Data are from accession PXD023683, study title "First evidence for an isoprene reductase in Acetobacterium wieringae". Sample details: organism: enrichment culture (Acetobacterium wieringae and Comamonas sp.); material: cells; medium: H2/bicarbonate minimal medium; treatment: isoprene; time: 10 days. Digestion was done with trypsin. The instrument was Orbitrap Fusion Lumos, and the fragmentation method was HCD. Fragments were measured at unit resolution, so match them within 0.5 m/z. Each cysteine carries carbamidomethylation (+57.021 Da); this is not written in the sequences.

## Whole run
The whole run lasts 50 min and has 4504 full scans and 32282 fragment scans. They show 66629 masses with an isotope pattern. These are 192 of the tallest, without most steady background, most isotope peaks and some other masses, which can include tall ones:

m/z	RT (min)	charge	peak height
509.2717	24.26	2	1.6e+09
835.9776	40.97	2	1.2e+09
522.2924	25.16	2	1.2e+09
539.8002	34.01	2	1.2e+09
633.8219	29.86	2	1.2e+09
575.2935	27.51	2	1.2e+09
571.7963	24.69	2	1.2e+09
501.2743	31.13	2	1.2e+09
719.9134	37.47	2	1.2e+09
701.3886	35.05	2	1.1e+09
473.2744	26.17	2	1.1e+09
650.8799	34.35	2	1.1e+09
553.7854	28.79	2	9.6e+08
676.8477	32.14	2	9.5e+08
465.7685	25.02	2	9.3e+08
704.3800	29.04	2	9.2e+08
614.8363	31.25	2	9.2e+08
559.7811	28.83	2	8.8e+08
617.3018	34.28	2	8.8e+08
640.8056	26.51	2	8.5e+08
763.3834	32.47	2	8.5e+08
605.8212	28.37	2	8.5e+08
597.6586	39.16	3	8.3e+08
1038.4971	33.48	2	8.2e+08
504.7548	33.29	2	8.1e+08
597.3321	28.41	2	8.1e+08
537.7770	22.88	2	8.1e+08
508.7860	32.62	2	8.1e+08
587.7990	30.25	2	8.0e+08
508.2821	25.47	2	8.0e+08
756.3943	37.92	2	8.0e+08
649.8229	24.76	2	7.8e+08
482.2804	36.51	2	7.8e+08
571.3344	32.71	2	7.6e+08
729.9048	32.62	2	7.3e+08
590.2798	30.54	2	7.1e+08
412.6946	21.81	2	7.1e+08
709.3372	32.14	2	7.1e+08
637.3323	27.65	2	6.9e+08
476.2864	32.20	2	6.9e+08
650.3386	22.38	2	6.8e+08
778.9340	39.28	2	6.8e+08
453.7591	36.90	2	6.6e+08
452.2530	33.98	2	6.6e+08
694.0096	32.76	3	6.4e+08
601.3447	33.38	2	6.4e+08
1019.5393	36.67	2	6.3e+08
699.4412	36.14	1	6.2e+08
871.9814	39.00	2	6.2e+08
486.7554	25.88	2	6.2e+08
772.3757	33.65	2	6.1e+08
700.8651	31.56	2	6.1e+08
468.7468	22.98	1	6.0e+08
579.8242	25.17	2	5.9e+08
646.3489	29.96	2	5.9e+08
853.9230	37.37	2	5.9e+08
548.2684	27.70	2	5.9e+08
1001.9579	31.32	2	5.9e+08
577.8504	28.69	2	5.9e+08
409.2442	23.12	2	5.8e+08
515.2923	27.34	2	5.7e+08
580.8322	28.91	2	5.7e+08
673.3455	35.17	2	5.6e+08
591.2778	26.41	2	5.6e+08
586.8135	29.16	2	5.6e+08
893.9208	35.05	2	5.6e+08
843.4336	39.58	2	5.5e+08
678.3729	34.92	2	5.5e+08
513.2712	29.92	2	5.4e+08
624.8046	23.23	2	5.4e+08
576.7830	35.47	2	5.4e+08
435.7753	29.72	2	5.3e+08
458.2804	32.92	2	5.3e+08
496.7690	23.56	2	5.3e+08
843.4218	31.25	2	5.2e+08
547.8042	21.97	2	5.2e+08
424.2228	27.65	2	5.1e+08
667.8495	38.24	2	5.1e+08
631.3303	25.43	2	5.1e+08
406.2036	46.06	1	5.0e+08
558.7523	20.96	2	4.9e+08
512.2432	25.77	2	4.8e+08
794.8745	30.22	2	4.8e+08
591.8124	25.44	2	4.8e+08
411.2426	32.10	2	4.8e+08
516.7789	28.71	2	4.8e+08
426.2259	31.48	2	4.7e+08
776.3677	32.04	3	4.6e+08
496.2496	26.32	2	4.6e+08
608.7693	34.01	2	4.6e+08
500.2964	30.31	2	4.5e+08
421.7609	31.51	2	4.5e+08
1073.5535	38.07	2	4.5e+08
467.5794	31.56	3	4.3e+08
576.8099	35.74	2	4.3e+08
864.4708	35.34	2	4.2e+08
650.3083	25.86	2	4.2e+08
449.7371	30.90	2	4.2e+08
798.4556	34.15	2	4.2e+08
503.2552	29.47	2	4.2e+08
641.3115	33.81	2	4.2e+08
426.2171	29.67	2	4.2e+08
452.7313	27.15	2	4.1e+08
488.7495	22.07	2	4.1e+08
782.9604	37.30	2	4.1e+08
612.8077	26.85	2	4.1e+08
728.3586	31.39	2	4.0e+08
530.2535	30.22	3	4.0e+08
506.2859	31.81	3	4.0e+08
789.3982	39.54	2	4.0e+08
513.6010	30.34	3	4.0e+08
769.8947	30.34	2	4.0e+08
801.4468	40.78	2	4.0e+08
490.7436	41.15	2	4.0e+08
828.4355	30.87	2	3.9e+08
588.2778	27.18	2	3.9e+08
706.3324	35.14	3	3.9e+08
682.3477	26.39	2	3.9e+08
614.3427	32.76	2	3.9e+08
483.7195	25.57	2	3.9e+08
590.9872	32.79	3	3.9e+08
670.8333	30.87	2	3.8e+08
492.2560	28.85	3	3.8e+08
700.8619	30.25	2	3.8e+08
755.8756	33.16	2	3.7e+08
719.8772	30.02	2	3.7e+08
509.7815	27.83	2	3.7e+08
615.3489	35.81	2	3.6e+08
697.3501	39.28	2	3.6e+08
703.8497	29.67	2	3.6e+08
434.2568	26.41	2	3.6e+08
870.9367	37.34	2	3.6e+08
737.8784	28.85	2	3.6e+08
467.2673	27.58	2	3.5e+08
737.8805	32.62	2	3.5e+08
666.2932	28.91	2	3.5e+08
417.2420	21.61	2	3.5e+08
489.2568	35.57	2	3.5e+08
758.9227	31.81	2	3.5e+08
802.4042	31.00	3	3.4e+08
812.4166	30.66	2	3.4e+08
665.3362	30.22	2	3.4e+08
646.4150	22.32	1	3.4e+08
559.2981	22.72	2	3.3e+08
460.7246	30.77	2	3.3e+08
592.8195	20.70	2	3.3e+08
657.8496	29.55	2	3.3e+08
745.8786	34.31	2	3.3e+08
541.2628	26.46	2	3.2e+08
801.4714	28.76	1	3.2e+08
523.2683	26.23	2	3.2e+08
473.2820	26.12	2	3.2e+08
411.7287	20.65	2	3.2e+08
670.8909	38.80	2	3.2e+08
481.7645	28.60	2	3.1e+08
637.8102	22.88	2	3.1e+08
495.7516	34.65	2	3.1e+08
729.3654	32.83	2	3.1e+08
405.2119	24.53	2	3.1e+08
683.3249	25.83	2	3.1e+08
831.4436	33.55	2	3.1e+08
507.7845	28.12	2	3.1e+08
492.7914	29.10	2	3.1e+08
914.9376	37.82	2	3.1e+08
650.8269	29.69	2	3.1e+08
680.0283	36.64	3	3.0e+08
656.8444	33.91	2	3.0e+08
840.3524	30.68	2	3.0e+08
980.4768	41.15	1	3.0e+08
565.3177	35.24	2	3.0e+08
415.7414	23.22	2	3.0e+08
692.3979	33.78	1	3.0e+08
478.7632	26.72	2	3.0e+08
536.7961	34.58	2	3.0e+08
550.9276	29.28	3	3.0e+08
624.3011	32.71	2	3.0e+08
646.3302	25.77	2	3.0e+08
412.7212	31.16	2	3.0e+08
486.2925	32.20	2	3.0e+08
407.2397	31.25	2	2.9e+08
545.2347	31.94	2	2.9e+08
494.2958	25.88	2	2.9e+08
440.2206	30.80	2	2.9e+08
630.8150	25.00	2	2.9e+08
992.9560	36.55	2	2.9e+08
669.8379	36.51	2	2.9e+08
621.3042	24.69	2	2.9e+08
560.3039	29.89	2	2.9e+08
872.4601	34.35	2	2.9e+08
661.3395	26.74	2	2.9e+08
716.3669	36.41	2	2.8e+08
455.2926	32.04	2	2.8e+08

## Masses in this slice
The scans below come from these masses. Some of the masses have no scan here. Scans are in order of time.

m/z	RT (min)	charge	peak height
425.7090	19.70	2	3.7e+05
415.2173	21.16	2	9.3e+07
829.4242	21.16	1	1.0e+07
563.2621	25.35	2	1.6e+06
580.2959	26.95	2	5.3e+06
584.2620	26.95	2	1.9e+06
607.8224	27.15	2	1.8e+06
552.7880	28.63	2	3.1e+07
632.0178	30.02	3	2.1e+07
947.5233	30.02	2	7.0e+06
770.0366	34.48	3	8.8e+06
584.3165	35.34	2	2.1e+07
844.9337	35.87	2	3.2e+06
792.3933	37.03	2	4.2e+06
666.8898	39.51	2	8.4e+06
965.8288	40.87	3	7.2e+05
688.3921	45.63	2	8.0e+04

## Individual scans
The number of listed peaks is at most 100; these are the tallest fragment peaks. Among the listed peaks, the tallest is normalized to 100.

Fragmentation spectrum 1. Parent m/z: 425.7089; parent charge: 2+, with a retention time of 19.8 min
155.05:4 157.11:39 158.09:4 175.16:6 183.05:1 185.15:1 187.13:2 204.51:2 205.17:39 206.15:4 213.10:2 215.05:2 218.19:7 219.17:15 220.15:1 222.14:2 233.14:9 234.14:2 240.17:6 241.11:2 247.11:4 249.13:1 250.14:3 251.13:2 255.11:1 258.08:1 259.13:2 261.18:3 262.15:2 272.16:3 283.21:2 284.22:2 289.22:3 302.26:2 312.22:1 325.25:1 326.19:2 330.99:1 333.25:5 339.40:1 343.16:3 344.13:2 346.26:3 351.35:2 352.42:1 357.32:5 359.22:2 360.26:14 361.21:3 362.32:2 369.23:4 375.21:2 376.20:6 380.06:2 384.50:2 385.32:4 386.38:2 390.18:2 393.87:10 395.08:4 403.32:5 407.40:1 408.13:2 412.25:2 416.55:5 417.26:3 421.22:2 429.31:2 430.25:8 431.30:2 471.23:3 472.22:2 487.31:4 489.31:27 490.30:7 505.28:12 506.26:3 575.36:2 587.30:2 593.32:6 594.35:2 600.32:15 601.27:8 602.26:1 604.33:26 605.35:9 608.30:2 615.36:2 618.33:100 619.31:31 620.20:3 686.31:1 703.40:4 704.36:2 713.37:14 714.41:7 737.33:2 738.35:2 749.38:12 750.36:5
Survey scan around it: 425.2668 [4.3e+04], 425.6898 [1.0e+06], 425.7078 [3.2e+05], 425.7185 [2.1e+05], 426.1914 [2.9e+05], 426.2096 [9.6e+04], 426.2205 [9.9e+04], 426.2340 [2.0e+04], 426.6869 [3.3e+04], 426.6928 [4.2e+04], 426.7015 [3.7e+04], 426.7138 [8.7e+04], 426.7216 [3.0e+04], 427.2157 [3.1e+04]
Putative peptide: unknown

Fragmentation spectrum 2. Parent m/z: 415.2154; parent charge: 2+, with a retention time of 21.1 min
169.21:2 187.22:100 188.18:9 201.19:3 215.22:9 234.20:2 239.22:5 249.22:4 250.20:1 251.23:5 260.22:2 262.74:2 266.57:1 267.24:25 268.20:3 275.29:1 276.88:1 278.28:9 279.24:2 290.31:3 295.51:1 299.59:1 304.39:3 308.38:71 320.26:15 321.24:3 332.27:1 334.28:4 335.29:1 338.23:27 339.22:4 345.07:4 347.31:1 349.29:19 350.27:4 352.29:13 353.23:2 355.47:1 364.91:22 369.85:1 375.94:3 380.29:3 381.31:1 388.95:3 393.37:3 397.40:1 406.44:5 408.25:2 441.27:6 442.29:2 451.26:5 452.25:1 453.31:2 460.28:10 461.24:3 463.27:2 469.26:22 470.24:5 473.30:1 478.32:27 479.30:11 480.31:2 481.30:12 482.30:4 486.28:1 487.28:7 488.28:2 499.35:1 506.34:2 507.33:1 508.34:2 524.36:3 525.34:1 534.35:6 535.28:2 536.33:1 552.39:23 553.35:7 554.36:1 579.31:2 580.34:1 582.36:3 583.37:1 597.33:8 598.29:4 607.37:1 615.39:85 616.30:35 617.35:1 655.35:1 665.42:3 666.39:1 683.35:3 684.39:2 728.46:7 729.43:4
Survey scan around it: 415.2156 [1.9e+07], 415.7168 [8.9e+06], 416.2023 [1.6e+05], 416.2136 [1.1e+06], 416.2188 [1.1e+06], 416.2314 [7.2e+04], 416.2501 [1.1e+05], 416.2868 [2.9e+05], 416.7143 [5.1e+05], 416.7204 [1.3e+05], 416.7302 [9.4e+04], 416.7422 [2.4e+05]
Putative peptide: TLHEAMK
Est. probability: 99%
Peaks accounted for:
278.28: y2+
349.29: y3+
478.32: y4+
615.39: y5+
308.38: y5++
728.46: y6+
364.91: y6++
215.22: b2+
352.29: b3+
481.30: b4+
552.39: b5+
683.35: b6+
460.28: y4-H2O+
597.33: y5-H2O+
334.28: b3-H2O+
463.27: b4-H2O+
534.35: b5-H2O+
665.42: b6-H2O+
187.22: a2+
524.36: a5+
350.27: y3+ 13C
353.23: b3+ 13C
479.30: y4+ 13C
482.30: b4+ 13C
535.28: b5-H2O+ 13C
553.35: b5+ 13C
616.30: y5+ 13C
666.39: b6-H2O+ 13C
684.39: b6+ 13C
729.43: y6+ 13C

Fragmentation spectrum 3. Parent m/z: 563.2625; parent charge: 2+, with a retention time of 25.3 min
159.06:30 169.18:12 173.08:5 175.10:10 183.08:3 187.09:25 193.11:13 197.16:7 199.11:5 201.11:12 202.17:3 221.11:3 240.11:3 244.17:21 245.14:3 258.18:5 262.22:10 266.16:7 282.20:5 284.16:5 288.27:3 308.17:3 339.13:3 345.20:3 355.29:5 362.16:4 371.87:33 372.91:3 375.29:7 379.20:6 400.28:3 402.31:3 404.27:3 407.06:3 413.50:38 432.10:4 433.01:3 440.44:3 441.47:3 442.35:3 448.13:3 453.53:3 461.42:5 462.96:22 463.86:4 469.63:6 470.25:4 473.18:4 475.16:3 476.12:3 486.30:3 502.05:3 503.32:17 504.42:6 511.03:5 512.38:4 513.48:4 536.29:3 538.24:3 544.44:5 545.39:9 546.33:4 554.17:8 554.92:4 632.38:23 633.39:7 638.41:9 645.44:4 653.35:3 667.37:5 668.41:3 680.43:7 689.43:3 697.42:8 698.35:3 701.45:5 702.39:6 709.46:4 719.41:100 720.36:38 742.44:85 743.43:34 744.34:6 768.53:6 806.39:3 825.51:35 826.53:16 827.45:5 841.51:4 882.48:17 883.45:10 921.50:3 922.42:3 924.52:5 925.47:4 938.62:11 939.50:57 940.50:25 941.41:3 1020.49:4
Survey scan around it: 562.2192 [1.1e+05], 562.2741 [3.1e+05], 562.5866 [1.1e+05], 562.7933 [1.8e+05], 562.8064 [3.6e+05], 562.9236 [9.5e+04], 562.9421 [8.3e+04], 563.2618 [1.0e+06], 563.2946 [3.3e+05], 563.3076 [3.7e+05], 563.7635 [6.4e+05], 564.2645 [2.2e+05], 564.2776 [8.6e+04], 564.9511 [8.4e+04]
Putative peptide: DAGYSEQLSR
Est. probability: 99%
Peaks accounted for:
175.10: y1+
262.22: y2+
375.29: y3+
503.32: y4+
632.38: y5+
719.41: y6+
882.48: y7+
939.50: y8+
187.09: b2+
244.17: b3+
486.30: y4-NH3+
701.45: y6-H2O+
702.39: y6-NH3+
921.50: y8-H2O+
169.18: b2-H2O+
159.06: a2+
379.20: a4+
504.42: y4+ 13C
633.39: y5+ 13C
720.36: y6+ 13C
883.45: y7+ 13C
940.50: y8+ 13C

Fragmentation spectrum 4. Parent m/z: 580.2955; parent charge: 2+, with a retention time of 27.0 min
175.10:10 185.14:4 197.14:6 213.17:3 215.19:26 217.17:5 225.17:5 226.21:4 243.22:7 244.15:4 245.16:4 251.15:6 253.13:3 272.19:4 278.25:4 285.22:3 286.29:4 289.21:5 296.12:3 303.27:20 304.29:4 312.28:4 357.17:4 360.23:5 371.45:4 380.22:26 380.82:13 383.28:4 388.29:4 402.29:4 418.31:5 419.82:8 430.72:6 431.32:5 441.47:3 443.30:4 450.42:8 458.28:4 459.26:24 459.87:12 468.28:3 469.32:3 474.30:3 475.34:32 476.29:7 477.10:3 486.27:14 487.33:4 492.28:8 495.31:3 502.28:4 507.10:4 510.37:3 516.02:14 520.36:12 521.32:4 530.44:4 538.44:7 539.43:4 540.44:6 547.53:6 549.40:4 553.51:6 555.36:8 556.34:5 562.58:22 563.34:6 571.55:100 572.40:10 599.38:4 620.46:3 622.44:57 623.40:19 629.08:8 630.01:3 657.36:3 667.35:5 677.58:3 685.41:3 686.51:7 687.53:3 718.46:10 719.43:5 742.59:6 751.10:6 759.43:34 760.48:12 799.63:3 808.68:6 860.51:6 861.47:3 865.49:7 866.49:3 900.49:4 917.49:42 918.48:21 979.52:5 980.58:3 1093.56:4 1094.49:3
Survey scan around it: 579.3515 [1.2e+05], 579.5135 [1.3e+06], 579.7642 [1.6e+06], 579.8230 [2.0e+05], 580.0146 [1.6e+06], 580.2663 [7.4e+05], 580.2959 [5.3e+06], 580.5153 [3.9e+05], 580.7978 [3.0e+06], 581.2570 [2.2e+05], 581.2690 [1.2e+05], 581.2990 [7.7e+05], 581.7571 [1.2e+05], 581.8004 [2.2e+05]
Putative peptide: EIGTHFSVNR
Est. probability: 99%
Peaks accounted for:
175.10: y1+
289.21: y2+
388.29: y3+
475.34: y4+
622.44: y5+
759.43: y6+
380.22: y6++
860.51: y7+
917.49: y8+
459.26: y8++
516.02: y9++
243.22: b2+
685.41: b6+
458.28: y4-NH3+
900.49: y8-NH3+
450.42: y8-H2O++
225.17: b2-H2O+
383.28: b4-H2O+
520.36: b5-H2O+
667.35: b6-H2O+
215.19: a2+
571.55: parent-H2O++
476.29: y4+ 13C
521.32: b5-H2O+ 13C
623.40: y5+ 13C
760.48: y6+ 13C
861.47: y7+ 13C
918.48: y8+ 13C

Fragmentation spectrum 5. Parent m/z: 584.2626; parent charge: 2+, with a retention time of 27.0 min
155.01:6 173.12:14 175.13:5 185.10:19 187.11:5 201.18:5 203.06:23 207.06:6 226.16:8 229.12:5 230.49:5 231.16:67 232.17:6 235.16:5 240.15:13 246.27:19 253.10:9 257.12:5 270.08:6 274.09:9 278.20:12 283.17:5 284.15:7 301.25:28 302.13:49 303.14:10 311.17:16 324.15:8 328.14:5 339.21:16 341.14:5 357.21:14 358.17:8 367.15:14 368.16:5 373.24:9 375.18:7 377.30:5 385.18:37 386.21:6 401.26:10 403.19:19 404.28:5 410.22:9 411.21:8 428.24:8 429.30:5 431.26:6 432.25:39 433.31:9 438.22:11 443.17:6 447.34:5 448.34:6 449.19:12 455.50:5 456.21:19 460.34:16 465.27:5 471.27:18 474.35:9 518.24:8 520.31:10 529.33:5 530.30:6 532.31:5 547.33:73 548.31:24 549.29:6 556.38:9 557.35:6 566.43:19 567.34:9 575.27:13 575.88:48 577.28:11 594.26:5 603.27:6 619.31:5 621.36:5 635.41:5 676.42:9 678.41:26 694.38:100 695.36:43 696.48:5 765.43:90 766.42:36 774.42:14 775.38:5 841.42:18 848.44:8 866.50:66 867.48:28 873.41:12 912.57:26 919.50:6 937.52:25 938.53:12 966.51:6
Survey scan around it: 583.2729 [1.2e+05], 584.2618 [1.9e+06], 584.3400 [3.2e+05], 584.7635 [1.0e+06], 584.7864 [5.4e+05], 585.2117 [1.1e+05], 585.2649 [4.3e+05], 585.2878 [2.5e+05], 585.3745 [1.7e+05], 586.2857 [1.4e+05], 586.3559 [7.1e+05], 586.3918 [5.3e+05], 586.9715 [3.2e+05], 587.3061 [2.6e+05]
Putative peptide: DDATAFN(+0.98)GEVK
Est. probability: 98%
Peaks accounted for:
246.27: y2+
432.25: y4+
547.33: y5+
694.38: y6+
765.43: y7+
866.50: y8+
937.52: y9+
231.16: b2+
302.13: b3+
403.19: b4+
474.35: b5+
621.36: b6+
529.33: y5-H2O+
530.30: y5-NH3+
676.42: y6-H2O+
848.44: y8-H2O+
919.50: y9-H2O+
284.15: b3-H2O+
385.18: b4-H2O+
456.21: b5-H2O+
603.27: b6-H2O+
203.06: a2+
274.09: a3+ or y5++
575.27: parent-H2O++
404.28: b4+ 13C
433.31: y4+ 13C
548.31: y5+ 13C
695.36: y6+ 13C
766.42: y7+ 13C
867.48: y8+ 13C
938.53: y9+ 13C

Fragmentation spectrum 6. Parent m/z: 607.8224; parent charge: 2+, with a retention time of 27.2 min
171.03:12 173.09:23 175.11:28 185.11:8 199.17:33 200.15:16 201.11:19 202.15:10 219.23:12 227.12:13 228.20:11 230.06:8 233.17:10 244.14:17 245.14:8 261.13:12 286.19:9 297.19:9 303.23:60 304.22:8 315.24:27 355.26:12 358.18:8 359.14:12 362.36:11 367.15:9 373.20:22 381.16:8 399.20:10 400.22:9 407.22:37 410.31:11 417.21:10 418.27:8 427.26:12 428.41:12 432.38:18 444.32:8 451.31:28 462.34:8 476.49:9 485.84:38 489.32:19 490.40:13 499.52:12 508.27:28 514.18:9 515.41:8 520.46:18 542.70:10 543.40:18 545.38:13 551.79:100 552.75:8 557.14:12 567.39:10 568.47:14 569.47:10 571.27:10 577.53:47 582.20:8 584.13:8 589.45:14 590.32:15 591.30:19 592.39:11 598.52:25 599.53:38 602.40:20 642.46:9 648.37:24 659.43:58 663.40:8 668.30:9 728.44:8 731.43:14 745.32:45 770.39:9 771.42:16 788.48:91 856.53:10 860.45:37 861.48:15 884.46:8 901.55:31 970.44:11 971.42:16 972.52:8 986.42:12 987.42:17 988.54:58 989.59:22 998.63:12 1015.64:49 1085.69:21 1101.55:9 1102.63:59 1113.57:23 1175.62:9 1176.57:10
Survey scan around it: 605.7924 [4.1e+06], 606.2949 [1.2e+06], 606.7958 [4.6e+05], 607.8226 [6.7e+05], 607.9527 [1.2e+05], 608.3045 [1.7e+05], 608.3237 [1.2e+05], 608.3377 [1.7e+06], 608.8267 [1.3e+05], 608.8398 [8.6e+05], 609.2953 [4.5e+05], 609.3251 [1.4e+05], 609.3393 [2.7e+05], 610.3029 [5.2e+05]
Putative peptide: IIQEEIADQR
Est. probability: 99%
Peaks accounted for:
175.11: y1+
303.23: y2+
489.32: y4+
602.40: y5+
731.43: y6+
860.45: y7+
988.54: y8+
1101.55: y9+
227.12: b2+
355.26: b3+
286.19: y2-NH3+
584.13: y5-H2O+
199.17: a2+
884.46: a8+
861.48: y7+ 13C
989.59: y8+ 13C

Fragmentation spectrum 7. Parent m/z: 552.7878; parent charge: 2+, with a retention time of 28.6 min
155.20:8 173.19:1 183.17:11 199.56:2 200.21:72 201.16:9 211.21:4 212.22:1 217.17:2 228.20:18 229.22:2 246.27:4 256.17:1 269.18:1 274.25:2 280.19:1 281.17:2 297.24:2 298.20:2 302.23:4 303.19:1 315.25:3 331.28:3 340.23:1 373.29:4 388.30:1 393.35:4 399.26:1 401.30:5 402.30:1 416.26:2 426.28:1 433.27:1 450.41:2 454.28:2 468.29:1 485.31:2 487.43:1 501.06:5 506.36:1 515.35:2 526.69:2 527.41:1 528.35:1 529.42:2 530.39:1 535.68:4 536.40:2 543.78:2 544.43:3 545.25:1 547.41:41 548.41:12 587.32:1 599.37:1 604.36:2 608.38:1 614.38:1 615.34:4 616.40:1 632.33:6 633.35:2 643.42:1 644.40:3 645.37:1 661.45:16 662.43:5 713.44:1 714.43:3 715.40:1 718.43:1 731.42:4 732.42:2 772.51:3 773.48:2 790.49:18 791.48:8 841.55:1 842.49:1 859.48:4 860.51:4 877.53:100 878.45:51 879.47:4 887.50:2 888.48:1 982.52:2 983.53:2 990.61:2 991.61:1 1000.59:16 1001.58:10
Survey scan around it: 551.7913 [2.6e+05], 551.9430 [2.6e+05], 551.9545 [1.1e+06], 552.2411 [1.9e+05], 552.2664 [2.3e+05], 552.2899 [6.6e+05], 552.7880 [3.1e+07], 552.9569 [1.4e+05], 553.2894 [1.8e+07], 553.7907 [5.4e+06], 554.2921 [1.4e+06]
Putative peptide: NLSENPGFVK
Est. probability: 99%
Peaks accounted for:
246.27: y2+
393.35: y3+
450.41: y4+
547.41: y5+
274.25: y5++
661.45: y6+
331.28: y6++
790.49: y7+
877.53: y8+
990.61: y9+
228.20: b2+
315.25: b3+
529.42: y5-H2O+
644.40: y6-NH3+
772.51: y7-H2O+
211.21: b2-NH3+
297.24: b3-H2O+
200.21: a2+
548.41: y5+ 13C
645.37: y6-NH3+ 13C
662.43: y6+ 13C
791.48: y7+ 13C
878.45: y8+ 13C
991.61: y9+ 13C

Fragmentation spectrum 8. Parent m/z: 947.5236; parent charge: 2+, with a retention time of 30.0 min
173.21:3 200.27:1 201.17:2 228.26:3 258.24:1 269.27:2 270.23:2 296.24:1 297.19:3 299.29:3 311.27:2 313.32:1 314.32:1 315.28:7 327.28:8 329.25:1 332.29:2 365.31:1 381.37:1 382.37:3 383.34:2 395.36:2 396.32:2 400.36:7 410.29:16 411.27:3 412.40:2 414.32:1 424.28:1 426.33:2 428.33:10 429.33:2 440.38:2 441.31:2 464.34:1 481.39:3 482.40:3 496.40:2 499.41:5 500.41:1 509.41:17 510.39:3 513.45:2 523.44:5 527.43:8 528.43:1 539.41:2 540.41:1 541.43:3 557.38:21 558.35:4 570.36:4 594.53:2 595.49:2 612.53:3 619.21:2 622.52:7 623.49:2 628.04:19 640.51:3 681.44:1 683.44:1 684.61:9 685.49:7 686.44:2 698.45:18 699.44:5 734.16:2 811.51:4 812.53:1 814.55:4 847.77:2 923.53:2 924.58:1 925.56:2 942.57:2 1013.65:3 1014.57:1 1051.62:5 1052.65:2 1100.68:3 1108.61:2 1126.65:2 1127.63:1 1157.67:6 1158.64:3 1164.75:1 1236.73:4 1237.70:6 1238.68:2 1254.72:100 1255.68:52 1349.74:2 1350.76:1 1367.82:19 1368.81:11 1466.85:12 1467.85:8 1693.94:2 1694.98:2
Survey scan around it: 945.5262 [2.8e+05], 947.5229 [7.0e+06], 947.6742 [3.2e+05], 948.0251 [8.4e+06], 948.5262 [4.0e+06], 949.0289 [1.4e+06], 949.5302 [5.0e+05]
Putative peptide: TVGGIVLPGSAQEKPQQGK
Est. probability: 99%
Peaks accounted for:
332.29: y3+
557.38: y5+
685.49: y6+
814.55: y7+
942.57: y8+
1013.65: y9+
1100.68: y10+
1157.67: y11+
1254.72: y12+
628.04: y12++
1367.82: y13+
684.61: y13++
1466.85: y14+
734.16: y14++
1693.94: y17+
847.77: y17++
201.17: b2+
428.33: b5+
527.43: b6+
640.51: b7+
1236.73: y12-H2O+
1237.70: y12-NH3+
297.19: b4-H2O+
410.29: b5-H2O+
509.41: b6-H2O+
622.52: b7-H2O+
173.21: a2+
400.36: a5+
499.41: a6+
612.53: a7+
429.33: b5+ 13C
528.43: b6+ 13C
558.35: y5+ 13C
623.49: b7-H2O+ 13C
686.44: y6+ 13C
1014.57: y9+ 13C
1158.64: y11+ 13C
1238.68: y12-NH3+ 13C
1255.68: y12+ 13C
1368.81: y13+ 13C
1467.85: y14+ 13C
1694.98: y17+ 13C

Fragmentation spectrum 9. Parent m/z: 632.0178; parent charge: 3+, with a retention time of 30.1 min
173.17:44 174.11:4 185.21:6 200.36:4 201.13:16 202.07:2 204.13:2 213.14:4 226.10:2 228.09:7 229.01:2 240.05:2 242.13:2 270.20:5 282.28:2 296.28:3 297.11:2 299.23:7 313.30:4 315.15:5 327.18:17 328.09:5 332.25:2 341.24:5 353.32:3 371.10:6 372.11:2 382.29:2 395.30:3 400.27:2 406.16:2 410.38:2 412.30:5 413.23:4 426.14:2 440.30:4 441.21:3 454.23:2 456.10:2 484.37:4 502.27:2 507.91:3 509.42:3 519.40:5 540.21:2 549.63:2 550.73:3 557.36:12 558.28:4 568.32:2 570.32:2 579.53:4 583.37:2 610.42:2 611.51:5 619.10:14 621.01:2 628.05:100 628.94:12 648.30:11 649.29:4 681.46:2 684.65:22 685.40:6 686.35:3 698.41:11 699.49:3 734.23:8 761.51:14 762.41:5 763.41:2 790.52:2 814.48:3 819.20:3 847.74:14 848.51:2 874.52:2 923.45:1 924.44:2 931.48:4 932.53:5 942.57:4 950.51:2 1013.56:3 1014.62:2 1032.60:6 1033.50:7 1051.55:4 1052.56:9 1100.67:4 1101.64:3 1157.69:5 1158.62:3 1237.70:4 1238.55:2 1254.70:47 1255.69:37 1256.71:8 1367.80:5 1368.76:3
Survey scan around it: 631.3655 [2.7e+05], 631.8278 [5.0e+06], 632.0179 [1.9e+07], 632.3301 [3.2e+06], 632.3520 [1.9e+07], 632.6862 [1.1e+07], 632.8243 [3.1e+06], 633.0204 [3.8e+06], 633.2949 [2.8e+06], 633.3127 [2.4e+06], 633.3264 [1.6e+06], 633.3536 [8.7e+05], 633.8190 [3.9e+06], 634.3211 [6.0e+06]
The same neutral mass as scan 8, at another charge and at about the same time. Recurring here: scan 8's y10+, y11+, y12+, y12++, y13+, y13++, y14++ and y17++.
Putative peptide: TVGGIVLPGSAQEKPQQGK
Est. probability: 99%
Peaks accounted for:
557.36: y5+
814.48: y7+
942.57: y8+
1013.56: y9+
1100.67: y10+
1157.69: y11+
579.53: y11++
1254.70: y12+
628.05: y12++
1367.80: y13+
684.65: y13++
734.23: y14++
790.52: y15++
819.20: y16++
847.74: y17++
201.13: b2+
619.10: y12-H2O++
509.42: b6-H2O+
173.17: a2+
558.28: y5+ 13C
1014.62: y9+ 13C
1101.64: y10+ 13C
1158.62: y11+ 13C
1255.69: y12+ 13C
1368.76: y13+ 13C

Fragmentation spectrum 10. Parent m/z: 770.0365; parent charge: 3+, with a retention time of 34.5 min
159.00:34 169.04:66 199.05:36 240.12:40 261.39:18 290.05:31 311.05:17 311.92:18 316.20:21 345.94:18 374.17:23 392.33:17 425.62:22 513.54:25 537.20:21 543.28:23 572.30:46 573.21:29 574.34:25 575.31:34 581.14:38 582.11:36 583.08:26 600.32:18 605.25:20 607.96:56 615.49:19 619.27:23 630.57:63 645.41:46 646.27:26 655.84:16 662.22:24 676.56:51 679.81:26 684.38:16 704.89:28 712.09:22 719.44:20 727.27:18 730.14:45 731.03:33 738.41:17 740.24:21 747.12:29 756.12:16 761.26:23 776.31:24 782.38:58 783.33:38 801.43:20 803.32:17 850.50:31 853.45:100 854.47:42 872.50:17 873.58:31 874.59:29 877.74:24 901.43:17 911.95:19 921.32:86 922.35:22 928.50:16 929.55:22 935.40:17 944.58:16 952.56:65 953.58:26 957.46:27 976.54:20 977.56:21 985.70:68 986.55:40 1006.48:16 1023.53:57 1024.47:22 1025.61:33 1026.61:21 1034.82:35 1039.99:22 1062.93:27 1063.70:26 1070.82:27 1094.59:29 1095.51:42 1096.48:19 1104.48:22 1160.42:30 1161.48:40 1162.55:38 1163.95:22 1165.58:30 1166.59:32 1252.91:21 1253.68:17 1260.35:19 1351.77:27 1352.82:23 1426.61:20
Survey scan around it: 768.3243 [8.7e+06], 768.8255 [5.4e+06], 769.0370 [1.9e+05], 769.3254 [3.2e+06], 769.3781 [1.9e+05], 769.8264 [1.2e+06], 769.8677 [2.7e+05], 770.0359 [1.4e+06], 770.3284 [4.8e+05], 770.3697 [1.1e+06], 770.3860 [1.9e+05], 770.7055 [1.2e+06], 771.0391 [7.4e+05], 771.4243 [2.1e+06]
Putative peptide: APAVESSDEAWAAAVAHANAVDR
Est. probability: 99%
Peaks accounted for:
290.05: y2+
574.34: y5+
645.41: y6+
782.38: y7+
853.45: y8+
952.56: y9+
1023.53: y10+
1094.59: y11+
1165.58: y12+
1351.77: y13+
676.56: y13++
712.09: y14++
776.31: y15++
877.74: y17++
921.32: y18++
985.70: y19++
1034.82: y20++
1070.82: y21++
169.04: b2+
240.12: b3+
957.46: b10+
572.30: b11++
607.96: b12++
1006.48: y10-NH3+
719.44: b15-H2O++
159.00: imm. W
783.33: y7+ 13C
854.47: y8+ 13C
953.58: y9+ 13C
1024.47: y10+ 13C
1352.82: y13+ 13C

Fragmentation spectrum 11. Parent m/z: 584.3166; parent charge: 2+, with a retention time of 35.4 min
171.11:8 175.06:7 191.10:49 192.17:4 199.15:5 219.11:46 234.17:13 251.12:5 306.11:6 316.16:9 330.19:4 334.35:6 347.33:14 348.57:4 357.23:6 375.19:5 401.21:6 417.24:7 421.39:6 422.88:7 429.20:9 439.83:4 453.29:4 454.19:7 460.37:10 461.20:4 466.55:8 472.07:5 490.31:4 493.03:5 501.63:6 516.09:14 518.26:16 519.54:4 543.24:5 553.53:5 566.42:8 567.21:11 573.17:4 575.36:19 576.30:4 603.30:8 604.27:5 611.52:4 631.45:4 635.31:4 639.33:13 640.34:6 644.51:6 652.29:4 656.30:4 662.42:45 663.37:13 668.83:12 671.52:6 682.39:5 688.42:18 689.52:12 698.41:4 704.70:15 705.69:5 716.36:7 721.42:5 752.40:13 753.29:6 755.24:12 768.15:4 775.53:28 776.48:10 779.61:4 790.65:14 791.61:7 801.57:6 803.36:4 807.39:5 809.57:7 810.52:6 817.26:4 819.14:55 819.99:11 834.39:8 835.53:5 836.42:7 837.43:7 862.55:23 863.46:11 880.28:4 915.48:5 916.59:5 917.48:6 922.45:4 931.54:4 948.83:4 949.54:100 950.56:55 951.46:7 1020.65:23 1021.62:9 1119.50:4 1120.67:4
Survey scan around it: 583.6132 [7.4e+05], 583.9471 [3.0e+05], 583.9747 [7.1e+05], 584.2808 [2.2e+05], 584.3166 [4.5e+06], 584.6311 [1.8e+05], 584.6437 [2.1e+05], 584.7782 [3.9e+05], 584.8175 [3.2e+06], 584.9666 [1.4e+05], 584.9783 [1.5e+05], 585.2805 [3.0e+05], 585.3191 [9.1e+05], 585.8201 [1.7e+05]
Putative peptide: FASSISDLISK
Est. probability: 99%
Peaks accounted for:
234.17: y2+
347.33: y3+
460.37: y4+
662.42: y6+
775.53: y7+
862.55: y8+
949.54: y9+
1020.65: y10+
219.11: b2+
306.11: b3+
931.54: y9-H2O+
375.19: b4-H2O+
803.36: b8-H2O+
916.59: b9-H2O+
191.10: a2+
461.20: y4+ 13C
663.37: y6+ 13C
776.48: y7+ 13C
863.46: y8+ 13C
950.56: y9+ 13C

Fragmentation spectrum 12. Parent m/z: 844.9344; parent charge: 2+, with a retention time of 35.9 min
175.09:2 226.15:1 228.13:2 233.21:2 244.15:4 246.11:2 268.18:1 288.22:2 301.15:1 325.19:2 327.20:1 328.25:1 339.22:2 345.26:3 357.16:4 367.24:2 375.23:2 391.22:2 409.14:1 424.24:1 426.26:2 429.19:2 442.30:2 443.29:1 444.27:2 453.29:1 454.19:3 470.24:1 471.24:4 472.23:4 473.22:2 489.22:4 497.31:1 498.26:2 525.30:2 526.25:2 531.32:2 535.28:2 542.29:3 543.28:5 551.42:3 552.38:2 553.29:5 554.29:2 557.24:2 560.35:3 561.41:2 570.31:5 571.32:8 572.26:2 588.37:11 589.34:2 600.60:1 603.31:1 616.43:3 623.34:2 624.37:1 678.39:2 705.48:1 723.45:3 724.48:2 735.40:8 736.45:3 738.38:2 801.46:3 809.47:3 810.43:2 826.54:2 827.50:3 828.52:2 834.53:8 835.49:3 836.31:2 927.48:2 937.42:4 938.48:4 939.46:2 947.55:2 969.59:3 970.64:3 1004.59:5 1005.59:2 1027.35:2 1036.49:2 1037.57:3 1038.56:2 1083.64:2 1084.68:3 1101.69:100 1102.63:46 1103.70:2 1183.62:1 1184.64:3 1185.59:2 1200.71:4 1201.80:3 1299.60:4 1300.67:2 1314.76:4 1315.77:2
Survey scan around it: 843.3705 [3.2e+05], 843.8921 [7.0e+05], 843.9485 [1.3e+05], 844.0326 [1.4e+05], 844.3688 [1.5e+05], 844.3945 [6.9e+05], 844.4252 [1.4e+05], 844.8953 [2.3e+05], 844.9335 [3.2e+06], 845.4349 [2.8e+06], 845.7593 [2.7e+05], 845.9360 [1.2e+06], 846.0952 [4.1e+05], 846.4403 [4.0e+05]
Putative peptide: SGTENVPGIVGFGEAVR
Est. probability: 99%
Peaks accounted for:
175.09: y1+
345.26: y3+
735.40: y7+
834.53: y8+
1004.59: y10+
1101.69: y11+
551.42: y11++
1200.71: y12+
1314.76: y13+
801.46: y16++
489.22: b5+
588.37: b6+
1084.68: y11-NH3+
228.13: b3-H2O+
357.16: b4-H2O+
471.24: b5-H2O+
472.23: b5-NH3+
570.31: b6-H2O+
571.32: b6-NH3+
937.42: b10-NH3+
560.35: a6+
827.50: a9+
572.26: b6-NH3+ 13C
589.34: b6+ 13C
736.45: y7+ 13C
835.49: y8+ 13C
1005.59: y10+ 13C
1102.63: y11+ 13C
1201.80: y12+ 13C
1315.77: y13+ 13C

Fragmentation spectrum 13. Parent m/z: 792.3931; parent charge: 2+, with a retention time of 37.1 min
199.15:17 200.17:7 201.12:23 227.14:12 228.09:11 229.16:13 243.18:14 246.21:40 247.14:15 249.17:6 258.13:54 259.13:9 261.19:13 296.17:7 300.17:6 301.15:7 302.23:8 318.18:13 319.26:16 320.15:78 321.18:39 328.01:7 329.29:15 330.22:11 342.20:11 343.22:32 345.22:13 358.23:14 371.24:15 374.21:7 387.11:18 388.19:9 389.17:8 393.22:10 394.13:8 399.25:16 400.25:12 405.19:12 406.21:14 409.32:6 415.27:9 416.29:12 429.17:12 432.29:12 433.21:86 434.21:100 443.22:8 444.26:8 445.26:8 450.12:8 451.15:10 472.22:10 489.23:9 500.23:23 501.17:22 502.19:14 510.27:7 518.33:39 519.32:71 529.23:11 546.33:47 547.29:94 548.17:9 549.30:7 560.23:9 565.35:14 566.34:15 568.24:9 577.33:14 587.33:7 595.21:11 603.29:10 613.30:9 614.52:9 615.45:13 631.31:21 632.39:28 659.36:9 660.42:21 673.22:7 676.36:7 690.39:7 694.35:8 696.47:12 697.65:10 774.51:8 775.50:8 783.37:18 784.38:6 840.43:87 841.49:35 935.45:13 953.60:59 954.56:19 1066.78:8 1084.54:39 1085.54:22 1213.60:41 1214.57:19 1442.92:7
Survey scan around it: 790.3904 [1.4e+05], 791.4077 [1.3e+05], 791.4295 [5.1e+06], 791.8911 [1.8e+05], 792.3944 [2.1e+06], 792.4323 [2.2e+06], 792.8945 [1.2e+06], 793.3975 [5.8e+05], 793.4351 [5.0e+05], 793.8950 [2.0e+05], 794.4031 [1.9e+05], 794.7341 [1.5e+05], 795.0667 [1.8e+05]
Putative peptide: AADIEMIGSMGYVVK
Est. probability: 99%
Peaks accounted for:
246.21: y2+
345.22: y3+
565.35: y5+
696.47: y6+
840.43: y8+
953.60: y9+
1084.54: y10+
1213.60: y11+
258.13: b3+
371.24: b4+
500.23: b5+
631.31: b6+
229.16: y2-NH3+
547.29: y5-H2O+
613.30: b6-H2O+
343.22: a4+
472.22: a5+
603.29: a6+
548.17: y5-H2O+ 13C
841.49: y8+ 13C
954.56: y9+ 13C
1085.54: y10+ 13C
1214.57: y11+ 13C

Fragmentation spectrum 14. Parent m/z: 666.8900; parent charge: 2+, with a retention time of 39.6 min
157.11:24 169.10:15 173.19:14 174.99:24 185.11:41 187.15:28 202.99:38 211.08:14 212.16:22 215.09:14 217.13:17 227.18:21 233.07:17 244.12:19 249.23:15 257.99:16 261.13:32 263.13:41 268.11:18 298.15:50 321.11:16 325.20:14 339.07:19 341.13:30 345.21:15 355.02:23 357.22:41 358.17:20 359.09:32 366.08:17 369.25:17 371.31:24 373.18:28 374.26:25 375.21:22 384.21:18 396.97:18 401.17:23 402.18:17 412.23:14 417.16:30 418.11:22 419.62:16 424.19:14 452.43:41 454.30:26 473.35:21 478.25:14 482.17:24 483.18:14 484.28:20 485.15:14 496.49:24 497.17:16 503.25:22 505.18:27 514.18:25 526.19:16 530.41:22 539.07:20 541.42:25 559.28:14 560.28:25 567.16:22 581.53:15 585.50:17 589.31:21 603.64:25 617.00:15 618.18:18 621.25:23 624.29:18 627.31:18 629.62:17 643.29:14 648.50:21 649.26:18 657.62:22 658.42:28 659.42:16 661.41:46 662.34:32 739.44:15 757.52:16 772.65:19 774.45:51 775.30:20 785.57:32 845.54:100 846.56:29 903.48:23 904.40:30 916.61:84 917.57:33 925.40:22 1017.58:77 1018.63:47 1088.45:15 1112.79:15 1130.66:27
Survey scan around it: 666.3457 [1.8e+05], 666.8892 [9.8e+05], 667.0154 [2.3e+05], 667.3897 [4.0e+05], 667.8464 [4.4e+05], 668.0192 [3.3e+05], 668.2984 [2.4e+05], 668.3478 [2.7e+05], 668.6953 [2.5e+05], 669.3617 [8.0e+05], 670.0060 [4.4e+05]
Putative peptide: TTLTAAITSVLNK
Est. probability: 99%
Peaks accounted for:
261.13: y2+
374.26: y3+
473.35: y4+
560.28: y5+
661.41: y6+
774.45: y7+
845.54: y8+
916.61: y9+
1017.58: y10+
1130.66: y11+
202.99: b2+
417.16: b4+
559.28: b6+
244.12: y2-NH3+
357.22: y3-NH3+
185.11: b2-H2O+
298.15: b3-H2O+
775.30: y7+ 13C
846.56: y8+ 13C
917.57: y9+ 13C
1018.63: y10+ 13C

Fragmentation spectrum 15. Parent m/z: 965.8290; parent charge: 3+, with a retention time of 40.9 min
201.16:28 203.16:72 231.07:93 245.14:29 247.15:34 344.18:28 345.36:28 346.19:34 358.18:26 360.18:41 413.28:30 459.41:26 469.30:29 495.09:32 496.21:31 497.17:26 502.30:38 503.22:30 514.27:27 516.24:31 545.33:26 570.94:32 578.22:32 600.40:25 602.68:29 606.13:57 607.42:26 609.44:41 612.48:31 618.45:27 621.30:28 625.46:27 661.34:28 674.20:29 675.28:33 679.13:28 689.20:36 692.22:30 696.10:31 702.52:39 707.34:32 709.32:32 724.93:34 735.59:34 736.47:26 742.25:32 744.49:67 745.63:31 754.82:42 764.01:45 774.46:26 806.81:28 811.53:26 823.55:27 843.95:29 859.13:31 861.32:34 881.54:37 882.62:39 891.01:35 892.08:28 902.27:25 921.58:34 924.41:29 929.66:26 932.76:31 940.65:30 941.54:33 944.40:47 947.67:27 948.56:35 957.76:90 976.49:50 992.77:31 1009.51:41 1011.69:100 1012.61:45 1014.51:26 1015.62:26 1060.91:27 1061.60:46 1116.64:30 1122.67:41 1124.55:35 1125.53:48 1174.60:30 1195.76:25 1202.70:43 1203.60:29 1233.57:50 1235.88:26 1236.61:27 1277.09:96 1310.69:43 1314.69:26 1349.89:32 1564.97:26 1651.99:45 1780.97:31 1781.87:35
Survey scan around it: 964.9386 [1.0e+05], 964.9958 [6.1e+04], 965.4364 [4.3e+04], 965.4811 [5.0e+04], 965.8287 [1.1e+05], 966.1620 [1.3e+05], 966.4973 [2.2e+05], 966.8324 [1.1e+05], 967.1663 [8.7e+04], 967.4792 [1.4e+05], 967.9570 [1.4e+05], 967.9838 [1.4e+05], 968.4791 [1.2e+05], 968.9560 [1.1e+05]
Putative peptide: TELSTENVAAVESGSANLIQHLENLQK
Est. probability: 99%
Peaks accounted for:
502.30: y4+
744.49: y6+
881.54: y7+
1009.51: y8+
1122.67: y9+
618.45: y10++
1349.89: y11+
754.82: y13++
1564.97: y14+
1651.99: y15+
1780.97: y16+
891.01: y16++
940.65: y17++
976.49: y18++
1011.69: y19++
1060.91: y20++
1233.57: y23++
1277.09: y24++
231.07: b2+
344.18: b3+
661.34: b6+
944.40: b19++
413.28: b4-H2O+
514.27: b5-H2O+
203.16: a2+
745.63: y6+ 13C
1781.87: y16+ 13C

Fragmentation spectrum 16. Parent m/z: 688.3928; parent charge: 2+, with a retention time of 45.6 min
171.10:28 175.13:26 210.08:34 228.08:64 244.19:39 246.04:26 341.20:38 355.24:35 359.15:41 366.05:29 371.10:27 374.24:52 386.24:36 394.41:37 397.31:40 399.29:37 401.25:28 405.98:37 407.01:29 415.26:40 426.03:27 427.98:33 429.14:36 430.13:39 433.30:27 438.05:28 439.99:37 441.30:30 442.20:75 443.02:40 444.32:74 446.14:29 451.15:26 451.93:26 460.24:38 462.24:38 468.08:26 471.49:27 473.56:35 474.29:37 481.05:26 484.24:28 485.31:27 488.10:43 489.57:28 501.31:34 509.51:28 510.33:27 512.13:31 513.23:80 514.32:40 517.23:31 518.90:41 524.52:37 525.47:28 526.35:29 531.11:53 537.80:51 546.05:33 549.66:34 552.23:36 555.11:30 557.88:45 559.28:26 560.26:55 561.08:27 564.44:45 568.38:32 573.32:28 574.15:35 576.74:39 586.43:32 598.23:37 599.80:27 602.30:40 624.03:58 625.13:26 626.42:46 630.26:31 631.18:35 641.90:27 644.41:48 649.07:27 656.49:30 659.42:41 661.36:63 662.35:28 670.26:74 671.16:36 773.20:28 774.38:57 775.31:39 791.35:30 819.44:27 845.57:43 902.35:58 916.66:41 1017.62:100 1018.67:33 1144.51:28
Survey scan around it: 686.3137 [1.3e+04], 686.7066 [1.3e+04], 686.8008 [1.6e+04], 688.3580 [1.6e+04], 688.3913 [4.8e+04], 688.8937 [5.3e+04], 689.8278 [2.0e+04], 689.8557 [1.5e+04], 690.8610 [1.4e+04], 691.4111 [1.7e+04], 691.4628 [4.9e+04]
Compared with scan 14, this peptide measures about 43.01 Da heavier. The peaks in common include scan 14's y3+, y5+, y6+, y7+, y8+, y9+ and y10+. Moved by the same mass: that scan's b2+ to 246.04, b4+ to 460.24, b6+ to 602.30.
Putative peptide: (+43.01)-TTLTAAITSVLNK
Est. probability: 90%
Peaks accounted for:
374.24: y3+
560.26: y5+
661.36: y6+
774.38: y7+
845.57: y8+
916.66: y9+
1017.62: y10+
509.51: y10++
246.04: b2+
359.15: b3+
460.24: b4+
531.11: b5+
602.30: b6+
228.08: b2-H2O+
341.20: b3-H2O+
442.20: b4-H2O+
513.23: b5-H2O+
561.08: y5+ 13C
662.35: y6+ 13C
1018.67: y10+ 13C

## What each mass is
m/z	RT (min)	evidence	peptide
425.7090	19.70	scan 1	unassigned
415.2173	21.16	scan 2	TLHEAMK
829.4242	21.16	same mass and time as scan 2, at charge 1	TLHEAMK
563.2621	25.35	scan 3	DAGYSEQLSR
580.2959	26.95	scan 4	EIGTHFSVNR
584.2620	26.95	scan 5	DDATAFN(+0.98)GEVK
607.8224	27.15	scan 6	IIQEEIADQR
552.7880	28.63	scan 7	NLSENPGFVK
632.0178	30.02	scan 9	TVGGIVLPGSAQEKPQQGK
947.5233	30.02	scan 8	TVGGIVLPGSAQEKPQQGK
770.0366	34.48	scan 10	APAVESSDEAWAAAVAHANAVDR
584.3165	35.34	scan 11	FASSISDLISK
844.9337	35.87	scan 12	SGTENVPGIVGFGEAVR
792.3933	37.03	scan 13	AADIEMIGSMGYVVK
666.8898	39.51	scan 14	TTLTAAITSVLNK
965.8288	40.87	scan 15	TELSTENVAAVESGSANLIQHLENLQK
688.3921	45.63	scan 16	(+43.01)-TTLTAAITSVLNK